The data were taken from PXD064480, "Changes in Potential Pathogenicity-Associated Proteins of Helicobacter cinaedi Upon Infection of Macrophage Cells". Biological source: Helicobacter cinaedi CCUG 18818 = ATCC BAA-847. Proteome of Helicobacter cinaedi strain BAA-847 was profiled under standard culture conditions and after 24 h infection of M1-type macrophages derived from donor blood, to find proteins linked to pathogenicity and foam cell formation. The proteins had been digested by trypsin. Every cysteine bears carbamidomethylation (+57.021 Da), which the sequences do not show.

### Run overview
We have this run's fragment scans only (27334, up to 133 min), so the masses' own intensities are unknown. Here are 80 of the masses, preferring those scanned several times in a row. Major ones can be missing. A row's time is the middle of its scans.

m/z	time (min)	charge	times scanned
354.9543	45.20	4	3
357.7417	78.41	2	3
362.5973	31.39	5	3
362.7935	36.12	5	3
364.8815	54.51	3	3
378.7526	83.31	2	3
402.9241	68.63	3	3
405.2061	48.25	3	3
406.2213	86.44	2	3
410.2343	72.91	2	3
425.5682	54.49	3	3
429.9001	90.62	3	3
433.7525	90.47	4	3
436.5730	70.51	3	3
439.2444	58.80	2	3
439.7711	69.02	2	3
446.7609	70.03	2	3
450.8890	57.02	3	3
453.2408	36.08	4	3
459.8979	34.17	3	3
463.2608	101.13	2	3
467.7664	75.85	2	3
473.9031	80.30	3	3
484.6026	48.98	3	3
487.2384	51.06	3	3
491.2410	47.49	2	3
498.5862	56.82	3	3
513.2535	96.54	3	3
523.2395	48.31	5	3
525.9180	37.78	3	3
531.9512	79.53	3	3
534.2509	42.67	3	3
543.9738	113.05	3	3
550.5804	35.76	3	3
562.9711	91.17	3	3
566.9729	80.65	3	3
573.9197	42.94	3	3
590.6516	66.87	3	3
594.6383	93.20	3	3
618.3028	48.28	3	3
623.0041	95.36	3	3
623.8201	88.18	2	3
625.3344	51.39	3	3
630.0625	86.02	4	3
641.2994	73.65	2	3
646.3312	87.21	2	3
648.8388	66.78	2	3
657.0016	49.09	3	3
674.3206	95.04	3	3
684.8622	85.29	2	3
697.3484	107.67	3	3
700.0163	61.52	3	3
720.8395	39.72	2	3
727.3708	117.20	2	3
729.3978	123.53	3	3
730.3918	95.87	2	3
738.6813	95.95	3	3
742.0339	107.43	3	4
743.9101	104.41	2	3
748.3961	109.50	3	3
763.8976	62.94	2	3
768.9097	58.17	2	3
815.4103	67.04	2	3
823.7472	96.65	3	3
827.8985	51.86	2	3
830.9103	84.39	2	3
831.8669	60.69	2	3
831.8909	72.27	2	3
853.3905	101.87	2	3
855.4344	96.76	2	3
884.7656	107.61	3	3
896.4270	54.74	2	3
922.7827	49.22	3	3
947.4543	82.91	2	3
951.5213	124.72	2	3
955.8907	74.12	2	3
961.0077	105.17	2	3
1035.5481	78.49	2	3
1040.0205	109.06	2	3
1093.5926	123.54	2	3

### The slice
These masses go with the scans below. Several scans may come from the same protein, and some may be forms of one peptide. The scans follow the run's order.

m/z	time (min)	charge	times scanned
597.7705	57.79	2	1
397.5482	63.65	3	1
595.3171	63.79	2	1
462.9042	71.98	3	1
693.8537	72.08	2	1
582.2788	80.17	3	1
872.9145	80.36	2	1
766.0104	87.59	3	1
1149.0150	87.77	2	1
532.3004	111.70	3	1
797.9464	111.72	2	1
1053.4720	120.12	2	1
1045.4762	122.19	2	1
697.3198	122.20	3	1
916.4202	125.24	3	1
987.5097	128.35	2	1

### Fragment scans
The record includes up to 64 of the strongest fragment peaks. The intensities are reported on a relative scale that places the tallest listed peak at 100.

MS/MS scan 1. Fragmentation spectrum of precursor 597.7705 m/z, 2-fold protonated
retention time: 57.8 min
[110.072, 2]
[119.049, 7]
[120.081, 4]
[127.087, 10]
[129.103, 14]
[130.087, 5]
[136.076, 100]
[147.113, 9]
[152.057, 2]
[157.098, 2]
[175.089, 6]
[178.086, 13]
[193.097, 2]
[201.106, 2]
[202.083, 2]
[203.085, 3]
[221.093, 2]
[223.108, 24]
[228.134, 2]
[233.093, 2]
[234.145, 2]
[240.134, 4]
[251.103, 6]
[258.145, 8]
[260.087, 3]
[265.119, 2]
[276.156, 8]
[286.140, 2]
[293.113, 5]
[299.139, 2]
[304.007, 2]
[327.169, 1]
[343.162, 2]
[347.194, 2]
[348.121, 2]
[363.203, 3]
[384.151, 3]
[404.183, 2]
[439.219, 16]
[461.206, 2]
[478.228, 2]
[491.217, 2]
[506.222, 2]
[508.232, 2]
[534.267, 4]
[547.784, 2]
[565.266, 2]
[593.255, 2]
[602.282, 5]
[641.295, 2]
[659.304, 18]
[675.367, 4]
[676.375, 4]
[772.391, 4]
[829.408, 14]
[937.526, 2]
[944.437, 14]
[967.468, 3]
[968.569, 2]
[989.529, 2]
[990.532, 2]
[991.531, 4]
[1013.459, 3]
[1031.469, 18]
Peak identities:
147.113 y(1) +K
276.156 y(2) +E
439.219 y(3) +Y
602.282 y(4) +Y
659.304 y(5) +G
772.391 y(6) +L
829.408 y(7) +G
944.437 y(8) +D
1031.469 y(9) +S
251.103 b(2) +YS
593.255 b(6)
129.103 y(1)-H2O
130.087 y(1)-NH3
258.145 y(2)-H2O
641.295 y(5)-H2O
1013.459 y(9)-H2O
233.093 b(2)-H2O
348.121 b(3)-H2O
223.108 a(2)
193.097 int. GY-CO
221.093 int. GY
228.134 int. GLG
260.087 int. SDG
265.119 int. YE-CO
286.140 int. DGL
293.113 int. YE
343.162 int. DGLG
136.076 imm(Y)
Proposed peptide: YSDGLGYYEK [99%]
From: Lipoprotein (HCBAA847_1590, A0AAI8QHH8)

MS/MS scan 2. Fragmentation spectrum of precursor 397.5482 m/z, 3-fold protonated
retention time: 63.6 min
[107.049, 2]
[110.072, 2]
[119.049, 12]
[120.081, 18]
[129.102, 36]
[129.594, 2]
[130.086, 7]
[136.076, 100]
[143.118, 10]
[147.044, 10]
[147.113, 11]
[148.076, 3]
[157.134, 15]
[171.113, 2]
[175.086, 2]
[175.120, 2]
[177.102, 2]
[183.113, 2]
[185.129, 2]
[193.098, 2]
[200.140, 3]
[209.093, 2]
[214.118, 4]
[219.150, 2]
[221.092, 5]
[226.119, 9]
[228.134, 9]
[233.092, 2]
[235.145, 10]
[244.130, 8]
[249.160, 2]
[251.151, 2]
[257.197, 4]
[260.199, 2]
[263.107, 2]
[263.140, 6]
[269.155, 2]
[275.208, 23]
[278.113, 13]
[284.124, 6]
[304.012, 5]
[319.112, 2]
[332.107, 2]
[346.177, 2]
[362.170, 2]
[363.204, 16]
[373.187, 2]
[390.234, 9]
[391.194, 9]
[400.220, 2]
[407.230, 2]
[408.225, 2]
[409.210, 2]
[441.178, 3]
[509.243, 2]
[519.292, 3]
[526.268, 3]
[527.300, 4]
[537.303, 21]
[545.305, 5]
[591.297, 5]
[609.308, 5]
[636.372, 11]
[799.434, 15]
Peak identities:
147.113 y(1) +K
275.208 y(2) +K
390.234 y(3) +D
537.303 y(4) +F
269.155 y(4)++
636.372 y(5) +V
799.434 y(6) +Y
400.220 y(6)++
221.092 b(2) +YG
278.113 b(3) +G
391.194 b(4) +I
129.102 y(1)-H2O
130.086 y(1)-NH3
257.197 y(2)-H2O
129.594 y(2)-NH3++
519.292 y(4)-H2O
373.187 b(4)-H2O
193.098 a(2)
363.204 a(4)
143.118 int. GI-CO
171.113 int. GI
228.134 int. GGI
235.145 int. YV-CO
244.130 int. DK
263.140 int. YV
362.170 int. VFD
120.081 imm(F)
136.076 imm(Y)
Proposed peptide: YGGIYVFDKK selected as M+1 [99%]
From: Lipoprotein (HCBAA847_1590, A0AAI8QHH8)

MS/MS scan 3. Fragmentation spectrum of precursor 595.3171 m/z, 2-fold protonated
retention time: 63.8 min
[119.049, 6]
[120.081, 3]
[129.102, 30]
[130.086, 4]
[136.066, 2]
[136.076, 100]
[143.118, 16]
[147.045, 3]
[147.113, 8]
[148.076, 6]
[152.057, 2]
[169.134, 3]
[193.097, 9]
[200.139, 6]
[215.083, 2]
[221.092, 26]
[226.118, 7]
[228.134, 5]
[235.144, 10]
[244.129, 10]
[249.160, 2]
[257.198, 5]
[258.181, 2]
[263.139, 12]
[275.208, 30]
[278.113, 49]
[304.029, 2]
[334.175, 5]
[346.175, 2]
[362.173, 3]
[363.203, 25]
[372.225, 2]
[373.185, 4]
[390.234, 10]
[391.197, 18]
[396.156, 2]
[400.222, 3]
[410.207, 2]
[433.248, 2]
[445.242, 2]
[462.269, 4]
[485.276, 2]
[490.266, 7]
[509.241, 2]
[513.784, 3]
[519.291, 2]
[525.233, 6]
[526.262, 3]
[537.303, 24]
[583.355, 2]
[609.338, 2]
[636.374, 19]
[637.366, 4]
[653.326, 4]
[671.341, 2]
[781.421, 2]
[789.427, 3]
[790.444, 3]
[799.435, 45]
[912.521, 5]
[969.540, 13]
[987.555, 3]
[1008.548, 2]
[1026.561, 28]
Peak identities:
147.113 y(1) +K
275.208 y(2) +K
390.234 y(3) +D
537.303 y(4) +F
636.374 y(5) +V
799.435 y(6) +Y
400.222 y(6)++
912.521 y(7) +I
969.540 y(8) +G
485.276 y(8)++
1026.561 y(9) +G
513.784 y(9)++
221.092 b(2) +YG
278.113 b(3) +G
391.197 b(4) +I
653.326 b(6) +YV
129.102 y(1)-H2O
130.086 y(1)-NH3
257.198 y(2)-H2O
258.181 y(2)-NH3
372.225 y(3)-H2O
519.291 y(4)-H2O
781.421 y(6)-H2O
1008.548 y(9)-H2O
373.185 b(4)-H2O
193.097 a(2)
363.203 a(4)
228.134 int. GGI
235.144 int. YV-CO
244.129 int. DK
263.139 int. YV
334.175 int. GIY
362.173 int. VFD
410.207 int. YVF
433.248 int. GIYV
490.266 int. VFDK
525.233 int. YVFD
120.081 imm(F)
136.076 imm(Y)
Proposed peptide: YGGIYVFDKK [99%]
From: Lipoprotein (HCBAA847_1590, A0AAI8QHH8)

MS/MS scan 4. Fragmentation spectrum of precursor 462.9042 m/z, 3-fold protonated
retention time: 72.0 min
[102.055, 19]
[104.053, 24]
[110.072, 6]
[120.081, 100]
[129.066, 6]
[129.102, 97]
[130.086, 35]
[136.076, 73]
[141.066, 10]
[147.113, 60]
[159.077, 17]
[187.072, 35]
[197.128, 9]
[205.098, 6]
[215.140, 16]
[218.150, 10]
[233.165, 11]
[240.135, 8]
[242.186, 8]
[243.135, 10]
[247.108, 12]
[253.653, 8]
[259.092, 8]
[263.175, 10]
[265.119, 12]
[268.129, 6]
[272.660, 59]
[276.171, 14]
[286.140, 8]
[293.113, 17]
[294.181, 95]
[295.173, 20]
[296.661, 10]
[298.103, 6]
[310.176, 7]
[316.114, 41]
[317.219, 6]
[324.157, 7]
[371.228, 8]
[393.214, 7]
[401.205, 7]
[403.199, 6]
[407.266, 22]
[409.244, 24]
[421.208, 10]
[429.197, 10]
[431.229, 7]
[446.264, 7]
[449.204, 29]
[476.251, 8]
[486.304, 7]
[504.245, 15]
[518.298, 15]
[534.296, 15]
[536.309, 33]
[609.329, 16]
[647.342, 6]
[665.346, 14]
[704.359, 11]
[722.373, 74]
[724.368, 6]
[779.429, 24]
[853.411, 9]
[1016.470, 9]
Peak identities:
147.113 y(1) +K
294.181 y(2) +F
407.266 y(3) +I
536.309 y(4) +E
722.373 y(6) +GE
853.411 y(7) +M
1016.470 y(8) +Y
242.186 b(2) +IK
371.228 b(3) +E
534.296 b(4) +Y
129.102 y(1)-H2O
130.086 y(1)-NH3
276.171 y(2)-H2O
518.298 y(4)-H2O
647.342 y(5)-H2O
704.359 y(6)-H2O
159.077 int. GE-CO
187.072 int. GE
215.140 int. EI-CO
243.135 int. EI
259.092 int. EE
265.119 int. EY-CO
293.113 int. EY
298.103 int. GEE-H2O
316.114 int. GEE
403.199 int. KEY-H2O
421.208 int. KEY
429.197 int. GEEI
102.055 imm(E)
104.053 imm(M)
120.081 imm(F)
136.076 imm(Y)
Proposed peptide: IKEYMGEEIFK [99%]
From: Lipoprotein (HCBAA847_1590, A0AAI8QHH8)

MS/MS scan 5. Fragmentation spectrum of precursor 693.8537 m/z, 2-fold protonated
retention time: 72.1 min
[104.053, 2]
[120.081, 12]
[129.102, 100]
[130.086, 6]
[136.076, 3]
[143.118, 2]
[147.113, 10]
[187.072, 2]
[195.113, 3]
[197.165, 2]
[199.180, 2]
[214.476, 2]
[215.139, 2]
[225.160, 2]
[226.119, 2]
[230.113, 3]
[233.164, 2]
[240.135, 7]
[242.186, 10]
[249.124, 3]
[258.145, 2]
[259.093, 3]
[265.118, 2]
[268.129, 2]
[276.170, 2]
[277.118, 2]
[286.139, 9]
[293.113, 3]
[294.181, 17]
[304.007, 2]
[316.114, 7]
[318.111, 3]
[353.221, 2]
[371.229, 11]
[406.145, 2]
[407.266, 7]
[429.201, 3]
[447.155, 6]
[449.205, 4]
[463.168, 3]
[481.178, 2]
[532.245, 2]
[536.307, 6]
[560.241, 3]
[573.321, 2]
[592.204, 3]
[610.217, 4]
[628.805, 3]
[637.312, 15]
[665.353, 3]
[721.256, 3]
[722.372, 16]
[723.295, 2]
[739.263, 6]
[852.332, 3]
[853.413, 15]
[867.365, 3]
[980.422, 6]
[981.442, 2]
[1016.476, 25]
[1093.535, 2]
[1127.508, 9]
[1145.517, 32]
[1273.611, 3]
The same neutral mass as scan 4, at another charge and at about the same time. Shared peaks include that scan's b(3), y(1), y(2), y(3), y(4), y(6), y(7) and y(8).
Peak identities:
147.113 y(1) +K
294.181 y(2) +F
407.266 y(3) +I
536.307 y(4) +E
665.353 y(5) +E
722.372 y(6) +G
853.413 y(7) +M
1016.476 y(8) +Y
1145.517 y(9) +E
1273.611 y(10) +K
637.312 y(10)++
242.186 b(2) +IK
371.229 b(3) +E
129.102 y(1)-H2O
130.086 y(1)-NH3
276.170 y(2)-H2O
1127.508 y(9)-H2O
225.160 b(2)-NH3
353.221 b(3)-H2O
187.072 int. GE
240.135 int. KE-H2O
258.145 int. KE
259.093 int. EE
265.118 int. EY-CO
293.113 int. EY
316.114 int. GEE
318.111 int. MGE
429.201 int. GEEI
447.155 int. MGEE
481.178 int. EYMG
104.053 imm(M)
120.081 imm(F)
136.076 imm(Y)
Proposed peptide: IKEYMGEEIFK [99%]
From: Lipoprotein (HCBAA847_1590, A0AAI8QHH8)

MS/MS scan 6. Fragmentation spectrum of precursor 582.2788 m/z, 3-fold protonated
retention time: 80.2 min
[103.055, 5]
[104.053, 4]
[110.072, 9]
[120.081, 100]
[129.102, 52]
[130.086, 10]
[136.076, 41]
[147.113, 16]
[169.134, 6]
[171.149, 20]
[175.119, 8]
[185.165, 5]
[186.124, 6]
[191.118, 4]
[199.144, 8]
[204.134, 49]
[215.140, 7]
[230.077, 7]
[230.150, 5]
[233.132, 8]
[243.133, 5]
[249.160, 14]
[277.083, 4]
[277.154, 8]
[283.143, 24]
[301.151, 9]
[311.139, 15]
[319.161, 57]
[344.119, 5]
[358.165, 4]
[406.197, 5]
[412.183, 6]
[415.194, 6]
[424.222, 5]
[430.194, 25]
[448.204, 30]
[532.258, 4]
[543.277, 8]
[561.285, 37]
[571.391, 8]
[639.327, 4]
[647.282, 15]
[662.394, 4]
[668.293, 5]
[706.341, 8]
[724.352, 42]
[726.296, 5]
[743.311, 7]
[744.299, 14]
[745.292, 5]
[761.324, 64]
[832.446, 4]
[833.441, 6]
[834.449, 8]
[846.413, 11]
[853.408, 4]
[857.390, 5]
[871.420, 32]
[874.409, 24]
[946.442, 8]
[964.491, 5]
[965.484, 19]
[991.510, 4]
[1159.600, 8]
Peak identities:
147.113 y(1) +K
204.134 y(2) +G
319.161 y(3) +N(+0.98)
448.204 y(4) +E
561.285 y(5) +L
724.352 y(6) +Y
871.420 y(7) +F
230.150 b(2) +KT
532.258 b(6)
647.282 b(7) +D
761.324 b(8) +N
874.409 b(9) +I
129.102 y(1)-H2O
130.086 y(1)-NH3
186.124 y(2)-H2O
301.151 y(3)-H2O
430.194 y(4)-H2O
543.277 y(5)-H2O
706.341 y(6)-H2O
853.408 y(7)-H2O
743.311 b(8)-H2O
744.299 b(8)-NH3
857.390 b(9)-NH3
846.413 a(9)
215.140 int. LE-CO
230.077 int. DN
243.133 int. LE
249.160 int. YL-CO
277.154 int. YL
283.143 int. FY-CO
311.139 int. FY
344.119 int. GGDN
406.197 int. YLE
424.222 int. IFY
104.053 imm(M)
120.081 imm(F)
136.076 imm(Y)
Proposed peptide: KTGMGGDNIFYLEN(+0.98)GK [99%]
From: Lipoprotein (HCBAA847_1590, A0AAI8QHH8)

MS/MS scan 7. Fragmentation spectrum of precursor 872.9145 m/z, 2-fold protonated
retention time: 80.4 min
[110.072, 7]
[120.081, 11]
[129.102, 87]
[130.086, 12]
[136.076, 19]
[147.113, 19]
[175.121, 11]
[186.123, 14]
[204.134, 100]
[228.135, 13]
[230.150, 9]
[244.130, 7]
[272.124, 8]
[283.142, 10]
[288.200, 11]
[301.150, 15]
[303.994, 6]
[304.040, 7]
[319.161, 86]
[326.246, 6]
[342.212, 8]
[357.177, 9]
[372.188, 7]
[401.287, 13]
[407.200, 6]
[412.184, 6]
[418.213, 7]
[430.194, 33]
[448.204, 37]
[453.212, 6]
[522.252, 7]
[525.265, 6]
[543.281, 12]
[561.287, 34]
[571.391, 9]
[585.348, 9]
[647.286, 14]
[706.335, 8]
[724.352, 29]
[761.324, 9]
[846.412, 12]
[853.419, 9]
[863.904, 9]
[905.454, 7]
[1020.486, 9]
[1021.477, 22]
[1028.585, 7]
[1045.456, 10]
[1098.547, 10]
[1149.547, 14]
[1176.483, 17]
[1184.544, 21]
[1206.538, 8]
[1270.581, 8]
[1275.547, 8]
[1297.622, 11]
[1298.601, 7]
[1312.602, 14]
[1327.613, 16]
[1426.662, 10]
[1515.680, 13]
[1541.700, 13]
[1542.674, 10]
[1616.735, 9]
Same neutral mass as scan 6, in a different charge state and at about the same time. Shared peaks include scan 6's b(7), b(8), y(1), y(2), y(3), y(4), y(5) and y(6).
Peak identities:
147.113 y(1) +K
204.134 y(2) +G
319.161 y(3) +N(+0.98)
448.204 y(4) +E
561.287 y(5) +L
724.352 y(6) +Y
1098.547 y(9) +NIF
1327.613 y(12) +GGD
1515.680 y(14) +GM
1616.735 y(15) +T
230.150 b(2) +KT
418.213 b(4) +GM
647.286 b(7) +GGD
761.324 b(8) +N
1021.477 b(10) +IF
1184.544 b(11) +Y
1297.622 b(12) +L
1426.662 b(13) +E
1541.700 b(14) +N(+0.98)
129.102 y(1)-H2O
130.086 y(1)-NH3
186.123 y(2)-H2O
301.150 y(3)-H2O
430.194 y(4)-H2O
543.281 y(5)-H2O
706.335 y(6)-H2O
863.904 precursor-H2O++
228.135 int. NI
120.081 imm(F)
136.076 imm(Y)
Proposed peptide: KTGMGGDNIFYLEN(+0.98)GK [99%]
From: Lipoprotein (HCBAA847_1590, A0AAI8QHH8)

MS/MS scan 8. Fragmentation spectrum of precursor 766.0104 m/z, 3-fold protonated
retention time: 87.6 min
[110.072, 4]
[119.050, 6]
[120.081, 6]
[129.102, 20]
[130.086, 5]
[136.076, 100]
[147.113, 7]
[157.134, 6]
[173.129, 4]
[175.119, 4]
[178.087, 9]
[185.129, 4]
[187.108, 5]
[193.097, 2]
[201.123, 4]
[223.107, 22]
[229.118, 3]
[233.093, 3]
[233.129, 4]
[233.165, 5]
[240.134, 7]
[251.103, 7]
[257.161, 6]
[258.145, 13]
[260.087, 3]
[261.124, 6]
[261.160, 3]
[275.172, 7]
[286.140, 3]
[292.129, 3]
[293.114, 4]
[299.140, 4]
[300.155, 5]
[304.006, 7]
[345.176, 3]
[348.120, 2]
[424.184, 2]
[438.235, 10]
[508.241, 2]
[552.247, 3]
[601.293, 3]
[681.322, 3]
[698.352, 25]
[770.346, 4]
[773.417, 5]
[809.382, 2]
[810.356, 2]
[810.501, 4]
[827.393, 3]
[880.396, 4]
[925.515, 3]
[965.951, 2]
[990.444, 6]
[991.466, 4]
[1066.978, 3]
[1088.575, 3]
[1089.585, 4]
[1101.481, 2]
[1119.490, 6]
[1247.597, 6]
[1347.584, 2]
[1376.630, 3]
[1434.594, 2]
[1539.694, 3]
Peak identities:
147.113 y(1) +K
275.172 y(2) +Q
438.235 y(3) +Y
601.293 y(4) +Y
698.352 y(5) +P
827.393 y(6) +E
990.444 y(7) +Y
1119.490 y(8) +E
1247.597 y(9) +K
1376.630 y(10) +E
1539.694 y(11) +Y
770.346 y(11)++
880.396 y(13)++ +GY
251.103 b(2) +YS
129.102 y(1)-H2O
130.086 y(1)-NH3
257.161 y(2)-H2O
258.145 y(2)-NH3
681.322 y(5)-NH3
809.382 y(6)-H2O
810.356 y(6)-NH3
1101.481 y(8)-H2O
233.093 b(2)-H2O
348.120 b(3)-H2O
223.107 a(2)
233.129 int. PY-CO
260.087 int. SDG
261.124 int. PY
286.140 int. DGL
292.129 int. YQ
293.114 int. YE
424.184 int. PYY
552.247 int. PYYQ
136.076 imm(Y)
Proposed peptide: YSDGLGYYEKEYEPYYQK selected as M+1 [99%]
From: Lipoprotein (HCBAA847_1590, A0AAI8QHH8)

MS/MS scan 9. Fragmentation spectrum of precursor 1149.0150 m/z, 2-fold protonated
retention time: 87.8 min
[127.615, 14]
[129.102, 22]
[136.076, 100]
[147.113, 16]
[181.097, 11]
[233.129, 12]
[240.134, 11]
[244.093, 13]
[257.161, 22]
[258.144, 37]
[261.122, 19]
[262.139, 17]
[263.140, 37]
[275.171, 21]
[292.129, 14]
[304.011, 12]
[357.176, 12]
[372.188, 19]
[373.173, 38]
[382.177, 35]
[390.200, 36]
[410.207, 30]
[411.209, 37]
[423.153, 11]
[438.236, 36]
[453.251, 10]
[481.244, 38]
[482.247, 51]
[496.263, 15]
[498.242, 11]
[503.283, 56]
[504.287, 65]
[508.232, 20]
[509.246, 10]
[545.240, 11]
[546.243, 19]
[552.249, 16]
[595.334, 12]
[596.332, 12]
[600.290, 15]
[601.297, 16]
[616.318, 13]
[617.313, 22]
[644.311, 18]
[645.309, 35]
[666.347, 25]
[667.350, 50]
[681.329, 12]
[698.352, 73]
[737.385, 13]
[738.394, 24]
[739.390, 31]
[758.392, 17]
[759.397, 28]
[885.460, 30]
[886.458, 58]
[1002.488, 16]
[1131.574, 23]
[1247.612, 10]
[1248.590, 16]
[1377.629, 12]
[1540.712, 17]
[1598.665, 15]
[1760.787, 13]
Peak identities:
147.113 y(1) +K
275.171 y(2) +Q
438.236 y(3) +Y
601.297 y(4) +Y
698.352 y(5) +P
423.153 b(4)
129.102 y(1)-H2O
257.161 y(2)-H2O
258.144 y(2)-NH3
681.329 y(5)-NH3
373.173 int. SDGL
552.249 int. PYYQ
136.076 imm(Y)
Proposed peptide: YSDGLGYYEKEYEPYYQK selected as M+2 [90%]
From: Lipoprotein (HCBAA847_1590, A0AAI8QHH8)

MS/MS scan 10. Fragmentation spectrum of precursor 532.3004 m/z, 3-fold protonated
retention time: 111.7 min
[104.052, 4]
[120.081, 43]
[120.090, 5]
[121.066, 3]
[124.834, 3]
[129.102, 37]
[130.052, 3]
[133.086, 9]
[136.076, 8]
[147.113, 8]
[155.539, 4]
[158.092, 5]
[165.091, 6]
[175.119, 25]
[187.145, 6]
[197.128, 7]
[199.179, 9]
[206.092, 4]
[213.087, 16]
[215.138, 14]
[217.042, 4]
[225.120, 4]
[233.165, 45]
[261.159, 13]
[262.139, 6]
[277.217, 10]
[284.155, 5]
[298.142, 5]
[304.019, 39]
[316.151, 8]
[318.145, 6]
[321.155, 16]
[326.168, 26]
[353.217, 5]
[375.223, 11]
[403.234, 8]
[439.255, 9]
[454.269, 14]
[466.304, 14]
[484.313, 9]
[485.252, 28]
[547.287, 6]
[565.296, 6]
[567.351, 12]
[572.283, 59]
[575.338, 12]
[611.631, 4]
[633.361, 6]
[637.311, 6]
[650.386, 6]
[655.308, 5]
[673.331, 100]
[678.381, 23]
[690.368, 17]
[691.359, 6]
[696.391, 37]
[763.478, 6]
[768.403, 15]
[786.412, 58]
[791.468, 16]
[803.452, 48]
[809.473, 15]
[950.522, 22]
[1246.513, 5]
Peak identities:
175.119 y(1) +R
485.252 y(3) +FY
572.283 y(4) +S
673.331 y(5) +T
786.412 y(6) +L
696.391 b(6)
809.473 b(7) +I
158.092 y(1)-NH3
321.155 y(2)-NH3
768.403 y(6)-H2O
353.217 b(3)-H2O
565.296 b(5)-H2O
678.381 b(6)-H2O
791.468 b(7)-H2O
215.138 a(2)
213.087 int. PD
439.255 int. PDII
454.269 int. LKPD
120.081 imm(F)
136.076 imm(Y)
Proposed peptide: ELKPDIILTSFYR [99%]
From: Lipoprotein (HCBAA847_1590, A0AAI8QHH8)

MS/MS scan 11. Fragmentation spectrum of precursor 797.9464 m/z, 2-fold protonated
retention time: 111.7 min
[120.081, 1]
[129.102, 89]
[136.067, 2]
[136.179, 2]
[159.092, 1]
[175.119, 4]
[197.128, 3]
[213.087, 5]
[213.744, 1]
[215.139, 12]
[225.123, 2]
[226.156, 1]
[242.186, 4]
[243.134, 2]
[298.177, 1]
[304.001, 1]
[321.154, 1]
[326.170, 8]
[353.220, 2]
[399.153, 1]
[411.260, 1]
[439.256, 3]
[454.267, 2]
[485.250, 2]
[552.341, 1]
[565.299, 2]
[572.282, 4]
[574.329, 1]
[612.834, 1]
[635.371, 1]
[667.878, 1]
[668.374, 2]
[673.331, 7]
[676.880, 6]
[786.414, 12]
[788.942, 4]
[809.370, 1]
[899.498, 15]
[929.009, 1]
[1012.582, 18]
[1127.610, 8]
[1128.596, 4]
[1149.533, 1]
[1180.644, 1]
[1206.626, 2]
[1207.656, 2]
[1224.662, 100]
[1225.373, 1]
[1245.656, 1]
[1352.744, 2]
Same neutral mass as scan 10, in a different charge state and at about the same time. Shared peaks include scan 10's y(1), y(3), y(4), y(5) and y(6).
Peak identities:
175.119 y(1) +R
485.250 y(3) +FY
572.282 y(4) +S
673.331 y(5) +T
786.414 y(6) +L
899.498 y(7) +I
1012.582 y(8) +I
1127.610 y(9) +D
1224.662 y(10) +P
612.834 y(10)++
1352.744 y(11) +K
676.880 y(11)++
243.134 b(2) +EL
321.154 y(2)-NH3
667.878 y(11)-H2O++
668.374 y(11)-NH3++
225.123 b(2)-H2O
353.220 b(3)-H2O
565.299 b(5)-H2O
215.139 a(2)
788.942 precursor-H2O++
213.087 int. PD
226.156 int. KP
242.186 int. LK
326.170 int. PDI
439.256 int. PDII
454.267 int. LKPD
552.341 int. PDIIL
120.081 imm(F)
Proposed peptide: ELKPDIILTSFYR [99%]
From: Lipoprotein (HCBAA847_1590, A0AAI8QHH8)

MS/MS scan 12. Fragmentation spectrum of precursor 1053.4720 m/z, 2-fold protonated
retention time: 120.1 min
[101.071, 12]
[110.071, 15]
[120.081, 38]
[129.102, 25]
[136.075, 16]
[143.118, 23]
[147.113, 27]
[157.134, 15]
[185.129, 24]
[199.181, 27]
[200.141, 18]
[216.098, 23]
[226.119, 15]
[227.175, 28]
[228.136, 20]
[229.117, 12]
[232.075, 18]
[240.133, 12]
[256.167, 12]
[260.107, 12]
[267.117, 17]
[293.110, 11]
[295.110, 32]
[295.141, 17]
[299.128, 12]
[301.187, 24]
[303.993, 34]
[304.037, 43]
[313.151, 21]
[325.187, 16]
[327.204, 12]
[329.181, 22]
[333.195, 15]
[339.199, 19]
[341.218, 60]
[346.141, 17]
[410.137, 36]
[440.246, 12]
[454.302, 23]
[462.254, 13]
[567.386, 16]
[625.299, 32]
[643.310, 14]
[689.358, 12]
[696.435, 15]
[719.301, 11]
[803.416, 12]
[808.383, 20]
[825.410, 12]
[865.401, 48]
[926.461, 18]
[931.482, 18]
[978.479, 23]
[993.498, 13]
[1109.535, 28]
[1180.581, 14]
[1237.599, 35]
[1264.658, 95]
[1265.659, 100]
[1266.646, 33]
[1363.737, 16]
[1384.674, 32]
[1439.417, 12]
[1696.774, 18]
Peak identities:
147.113 y(1) +K
462.254 y(4) +DSI
808.383 y(7) +SMQ
865.401 y(8) +G
978.479 y(9) +L
1109.535 y(10) +M
1180.581 y(11) +A
1237.599 y(12) +G
1384.674 y(13) +F
1696.774 y(16) +PSQ
295.110 b(2) +M(+15.99)F
410.137 b(3) +D
129.102 y(1)-H2O
346.141 b(3)-CH4SO
267.117 a(2)
260.107 int. GAM
295.141 int. PSQ-H2O
313.151 int. PSQ
101.071 imm(Q)
120.081 imm(F)
Proposed peptide: M(+15.99)FDPSQFGAMLGSMQDSIK [99%]
From: Nucleoid-associated protein HCBAA847_0551 (ybaB, A0AAI8QGK8)

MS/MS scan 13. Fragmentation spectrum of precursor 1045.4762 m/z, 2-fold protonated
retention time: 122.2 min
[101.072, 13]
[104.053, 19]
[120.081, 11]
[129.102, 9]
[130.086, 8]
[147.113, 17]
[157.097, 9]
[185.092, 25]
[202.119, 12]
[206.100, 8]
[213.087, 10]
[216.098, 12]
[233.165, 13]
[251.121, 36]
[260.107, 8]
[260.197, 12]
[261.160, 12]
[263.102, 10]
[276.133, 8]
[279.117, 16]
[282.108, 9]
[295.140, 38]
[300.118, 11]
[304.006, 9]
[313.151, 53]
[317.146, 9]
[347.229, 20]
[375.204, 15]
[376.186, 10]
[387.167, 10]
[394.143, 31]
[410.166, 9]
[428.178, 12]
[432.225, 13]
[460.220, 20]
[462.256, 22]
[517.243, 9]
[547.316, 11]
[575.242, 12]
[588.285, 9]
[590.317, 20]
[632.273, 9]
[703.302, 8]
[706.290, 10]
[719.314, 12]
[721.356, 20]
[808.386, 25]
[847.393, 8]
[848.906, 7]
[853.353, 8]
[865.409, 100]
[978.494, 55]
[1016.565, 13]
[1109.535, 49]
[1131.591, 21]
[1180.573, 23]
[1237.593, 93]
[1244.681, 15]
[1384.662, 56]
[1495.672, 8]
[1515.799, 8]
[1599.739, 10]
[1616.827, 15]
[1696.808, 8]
Relative to scan 12, this peptide measures about 15.99 Da lighter. Recurring here: scan 12's y(7), y(8), y(9), y(10), y(11), y(12), y(13) and y(16). Moved by the same mass: scan 12's b(2) to 279.117, b(3) to 394.143.
Peak identities:
147.113 y(1) +K
260.197 y(2) +I
347.229 y(3) +S
462.256 y(4) +D
590.317 y(5) +Q
721.356 y(6) +M
808.386 y(7) +S
865.409 y(8) +G
978.494 y(9) +L
1109.535 y(10) +M
1180.573 y(11) +A
1237.593 y(12) +G
1384.662 y(13) +F
1599.739 y(15) +SQ
1696.808 y(16) +P
848.906 y(16)++
279.117 b(2) +MF
394.143 b(3) +D
706.290 b(6) +PSQ
853.353 b(7) +F
129.102 y(1)-H2O
130.086 y(1)-NH3
847.393 y(8)-H2O
251.121 a(2)
157.097 int. PS-CO
185.092 int. PS
213.087 int. DP
216.098 int. SQ
260.107 int. MQ
263.102 int. FD
276.133 int. QF
282.108 int. DPS-H2O
295.140 int. PSQ-H2O
300.118 int. DPS
313.151 int. PSQ
428.178 int. DPSQ
460.220 int. PSQF
517.243 int. PSQFG
101.072 imm(Q)
104.053 imm(M)
120.081 imm(F)
Proposed peptide: MFDPSQFGAMLGSMQDSIK [99%]
From: Nucleoid-associated protein HCBAA847_0551 (ybaB, A0AAI8QGK8)

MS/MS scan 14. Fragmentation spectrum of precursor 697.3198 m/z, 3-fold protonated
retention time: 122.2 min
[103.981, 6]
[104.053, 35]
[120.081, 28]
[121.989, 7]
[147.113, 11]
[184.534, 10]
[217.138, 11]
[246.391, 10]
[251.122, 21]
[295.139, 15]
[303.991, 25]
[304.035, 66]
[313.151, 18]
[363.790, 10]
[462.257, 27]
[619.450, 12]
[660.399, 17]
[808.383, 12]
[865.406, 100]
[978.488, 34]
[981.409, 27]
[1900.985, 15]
Same neutral mass as scan 13, in a different charge state and at about the same time. Recurring here: scan 13's y(1), y(4), y(7), y(8) and y(9).
Peak identities:
147.113 y(1) +K
462.257 y(4) +DSI
808.383 y(7) +SMQ
865.406 y(8) +G
978.488 y(9) +L
981.409 b(9)
251.122 a(2)
295.139 int. PSQ-H2O
313.151 int. PSQ
104.053 imm(M)
120.081 imm(F)
Proposed peptide: MFDPSQFGAMLGSMQDSIK [90%]
From: Nucleoid-associated protein HCBAA847_0551 (ybaB, A0AAI8QGK8)

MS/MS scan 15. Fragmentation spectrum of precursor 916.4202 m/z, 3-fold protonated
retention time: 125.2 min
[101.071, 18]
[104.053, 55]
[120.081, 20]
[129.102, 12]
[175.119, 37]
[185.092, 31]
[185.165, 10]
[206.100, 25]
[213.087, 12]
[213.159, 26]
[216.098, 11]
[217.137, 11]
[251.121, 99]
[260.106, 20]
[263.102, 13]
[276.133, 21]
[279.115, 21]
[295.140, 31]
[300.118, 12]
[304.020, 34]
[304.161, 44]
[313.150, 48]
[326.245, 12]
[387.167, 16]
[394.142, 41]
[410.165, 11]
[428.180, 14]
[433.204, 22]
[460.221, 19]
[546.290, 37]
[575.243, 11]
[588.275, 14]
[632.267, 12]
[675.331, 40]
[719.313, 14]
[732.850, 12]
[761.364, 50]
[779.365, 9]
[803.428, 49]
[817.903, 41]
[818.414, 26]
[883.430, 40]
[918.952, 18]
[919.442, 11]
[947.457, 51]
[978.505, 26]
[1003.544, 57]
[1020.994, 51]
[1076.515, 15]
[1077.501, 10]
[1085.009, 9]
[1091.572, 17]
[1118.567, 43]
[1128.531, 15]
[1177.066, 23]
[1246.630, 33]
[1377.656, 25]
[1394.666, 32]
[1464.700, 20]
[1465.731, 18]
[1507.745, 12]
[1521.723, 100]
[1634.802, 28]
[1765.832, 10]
Peak identities:
175.119 y(1) +R
304.161 y(2) +E
433.204 y(3) +E
546.290 y(4) +L
675.331 y(5) +E
803.428 y(6) +K
1003.544 y(8) +SI
1118.567 y(9) +D
1246.630 y(10) +Q
1377.656 y(11) +M
1464.700 y(12) +S
732.850 y(12)++
1521.723 y(13) +G
761.364 y(13)++
1634.802 y(14) +L
817.903 y(14)++
1765.832 y(15) +M
883.430 y(15)++
918.952 y(16)++ +A
947.457 y(17)++ +G
1020.994 y(18)++ +F
1085.009 y(19)++ +Q
1128.531 y(20)++ +S
1177.066 y(21)++ +P
279.115 b(2) +MF
394.142 b(3) +D
1076.515 y(19)-NH3++
251.121 a(2)
185.092 int. PS
213.087 int. DP
216.098 int. SQ
260.106 int. MQ
263.102 int. FD
276.133 int. QF
295.140 int. PSQ-H2O
300.118 int. DPS
313.150 int. PSQ
428.180 int. DPSQ
460.221 int. PSQF
588.275 int. PSQFGA
101.071 imm(Q)
104.053 imm(M)
120.081 imm(F)
Proposed peptide: MFDPSQFGAMLGSMQDSIKELEER selected as M+1 [99%]
From: Nucleoid-associated protein HCBAA847_0551 (ybaB, A0AAI8QGK8)

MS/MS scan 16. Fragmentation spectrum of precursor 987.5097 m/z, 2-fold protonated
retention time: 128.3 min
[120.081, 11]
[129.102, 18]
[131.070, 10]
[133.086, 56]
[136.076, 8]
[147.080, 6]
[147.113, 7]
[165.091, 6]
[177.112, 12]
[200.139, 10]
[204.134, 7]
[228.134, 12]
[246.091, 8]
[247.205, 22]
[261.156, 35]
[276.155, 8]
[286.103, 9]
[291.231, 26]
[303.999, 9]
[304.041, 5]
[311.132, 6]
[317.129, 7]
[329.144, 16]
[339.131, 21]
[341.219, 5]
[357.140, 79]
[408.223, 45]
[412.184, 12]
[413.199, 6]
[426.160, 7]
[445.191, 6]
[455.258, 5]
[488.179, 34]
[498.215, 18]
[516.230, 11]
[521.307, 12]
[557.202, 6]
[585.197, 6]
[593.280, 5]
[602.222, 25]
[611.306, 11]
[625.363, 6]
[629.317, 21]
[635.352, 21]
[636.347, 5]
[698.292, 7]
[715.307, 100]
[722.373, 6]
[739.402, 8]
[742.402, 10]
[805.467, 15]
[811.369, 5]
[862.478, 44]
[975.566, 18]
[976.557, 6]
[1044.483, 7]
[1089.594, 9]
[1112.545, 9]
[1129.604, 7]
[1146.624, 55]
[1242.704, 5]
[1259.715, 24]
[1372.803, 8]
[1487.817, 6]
Peak identities:
147.113 y(1) +K
204.134 y(2) +G
261.156 y(3) +G
408.223 y(4) +F
521.307 y(5) +I
635.352 y(6) +N
805.467 y(8) +GL
862.478 y(9) +G
975.566 y(10) +L
1089.594 y(11) +N
1146.624 y(12) +G
1259.715 y(13) +L
1372.803 y(14) +L
286.103 b(3) +(-17.03)-QSS
357.140 b(4) +A
488.179 b(5) +M
602.222 b(6) +N
715.307 b(7) +L
1112.545 b(11)
129.102 y(1)-H2O
1129.604 y(12)-NH3
339.131 b(4)-H2O
585.197 b(6)-NH3
811.369 b(8)-NH3
329.144 a(4)
200.139 int. NL-CO
228.134 int. NL
246.091 int. MN
317.129 int. AMN
341.219 int. NLL
120.081 imm(F)
Proposed peptide: (-17.03)-QSSAMNLLGNLGGLNIFGGK [99%]
From: Nucleoid-associated protein HCBAA847_0551 (ybaB, A0AAI8QGK8)

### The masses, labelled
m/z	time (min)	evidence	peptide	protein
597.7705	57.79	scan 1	YSDGLGYYEK	Lipoprotein (A0AAI8QHH8)
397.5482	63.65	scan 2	YGGIYVFDKK selected as M+1	Lipoprotein (A0AAI8QHH8)
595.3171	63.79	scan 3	YGGIYVFDKK	Lipoprotein (A0AAI8QHH8)
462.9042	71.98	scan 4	IKEYMGEEIFK	Lipoprotein (A0AAI8QHH8)
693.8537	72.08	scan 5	IKEYMGEEIFK	Lipoprotein (A0AAI8QHH8)
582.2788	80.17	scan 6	KTGMGGDNIFYLEN(+0.98)GK	Lipoprotein (A0AAI8QHH8)
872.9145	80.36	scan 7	KTGMGGDNIFYLEN(+0.98)GK	Lipoprotein (A0AAI8QHH8)
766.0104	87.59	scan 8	YSDGLGYYEKEYEPYYQK selected as M+1	Lipoprotein (A0AAI8QHH8)
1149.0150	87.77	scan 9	YSDGLGYYEKEYEPYYQK selected as M+2	Lipoprotein (A0AAI8QHH8)
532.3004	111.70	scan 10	ELKPDIILTSFYR	Lipoprotein (A0AAI8QHH8)
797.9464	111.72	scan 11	ELKPDIILTSFYR	Lipoprotein (A0AAI8QHH8)
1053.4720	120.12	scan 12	M(+15.99)FDPSQFGAMLGSMQDSIK	ybaB
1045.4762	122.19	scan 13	MFDPSQFGAMLGSMQDSIK	ybaB
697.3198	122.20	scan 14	MFDPSQFGAMLGSMQDSIK	ybaB
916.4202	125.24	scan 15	MFDPSQFGAMLGSMQDSIKELEER selected as M+1	ybaB
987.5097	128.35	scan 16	(-17.03)-QSSAMNLLGNLGGLNIFGGK	ybaB

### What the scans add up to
- Scans 1, 2, 3, 4, 5, 6, 7, 8, 9, 10 and 11: 6 peptides of Lipoprotein (HCBAA847_1590, A0AAI8QHH8). These scans cover residues 41-50, 102-143 and 185-200 of its 212 residues.
- Scans 12, 13, 14, 15 and 16: 3 peptides of Nucleoid-associated protein HCBAA847_0551 (ybaB, A0AAI8QGK8). These scans cover residues 1-24 and 85-104 of its 107 residues.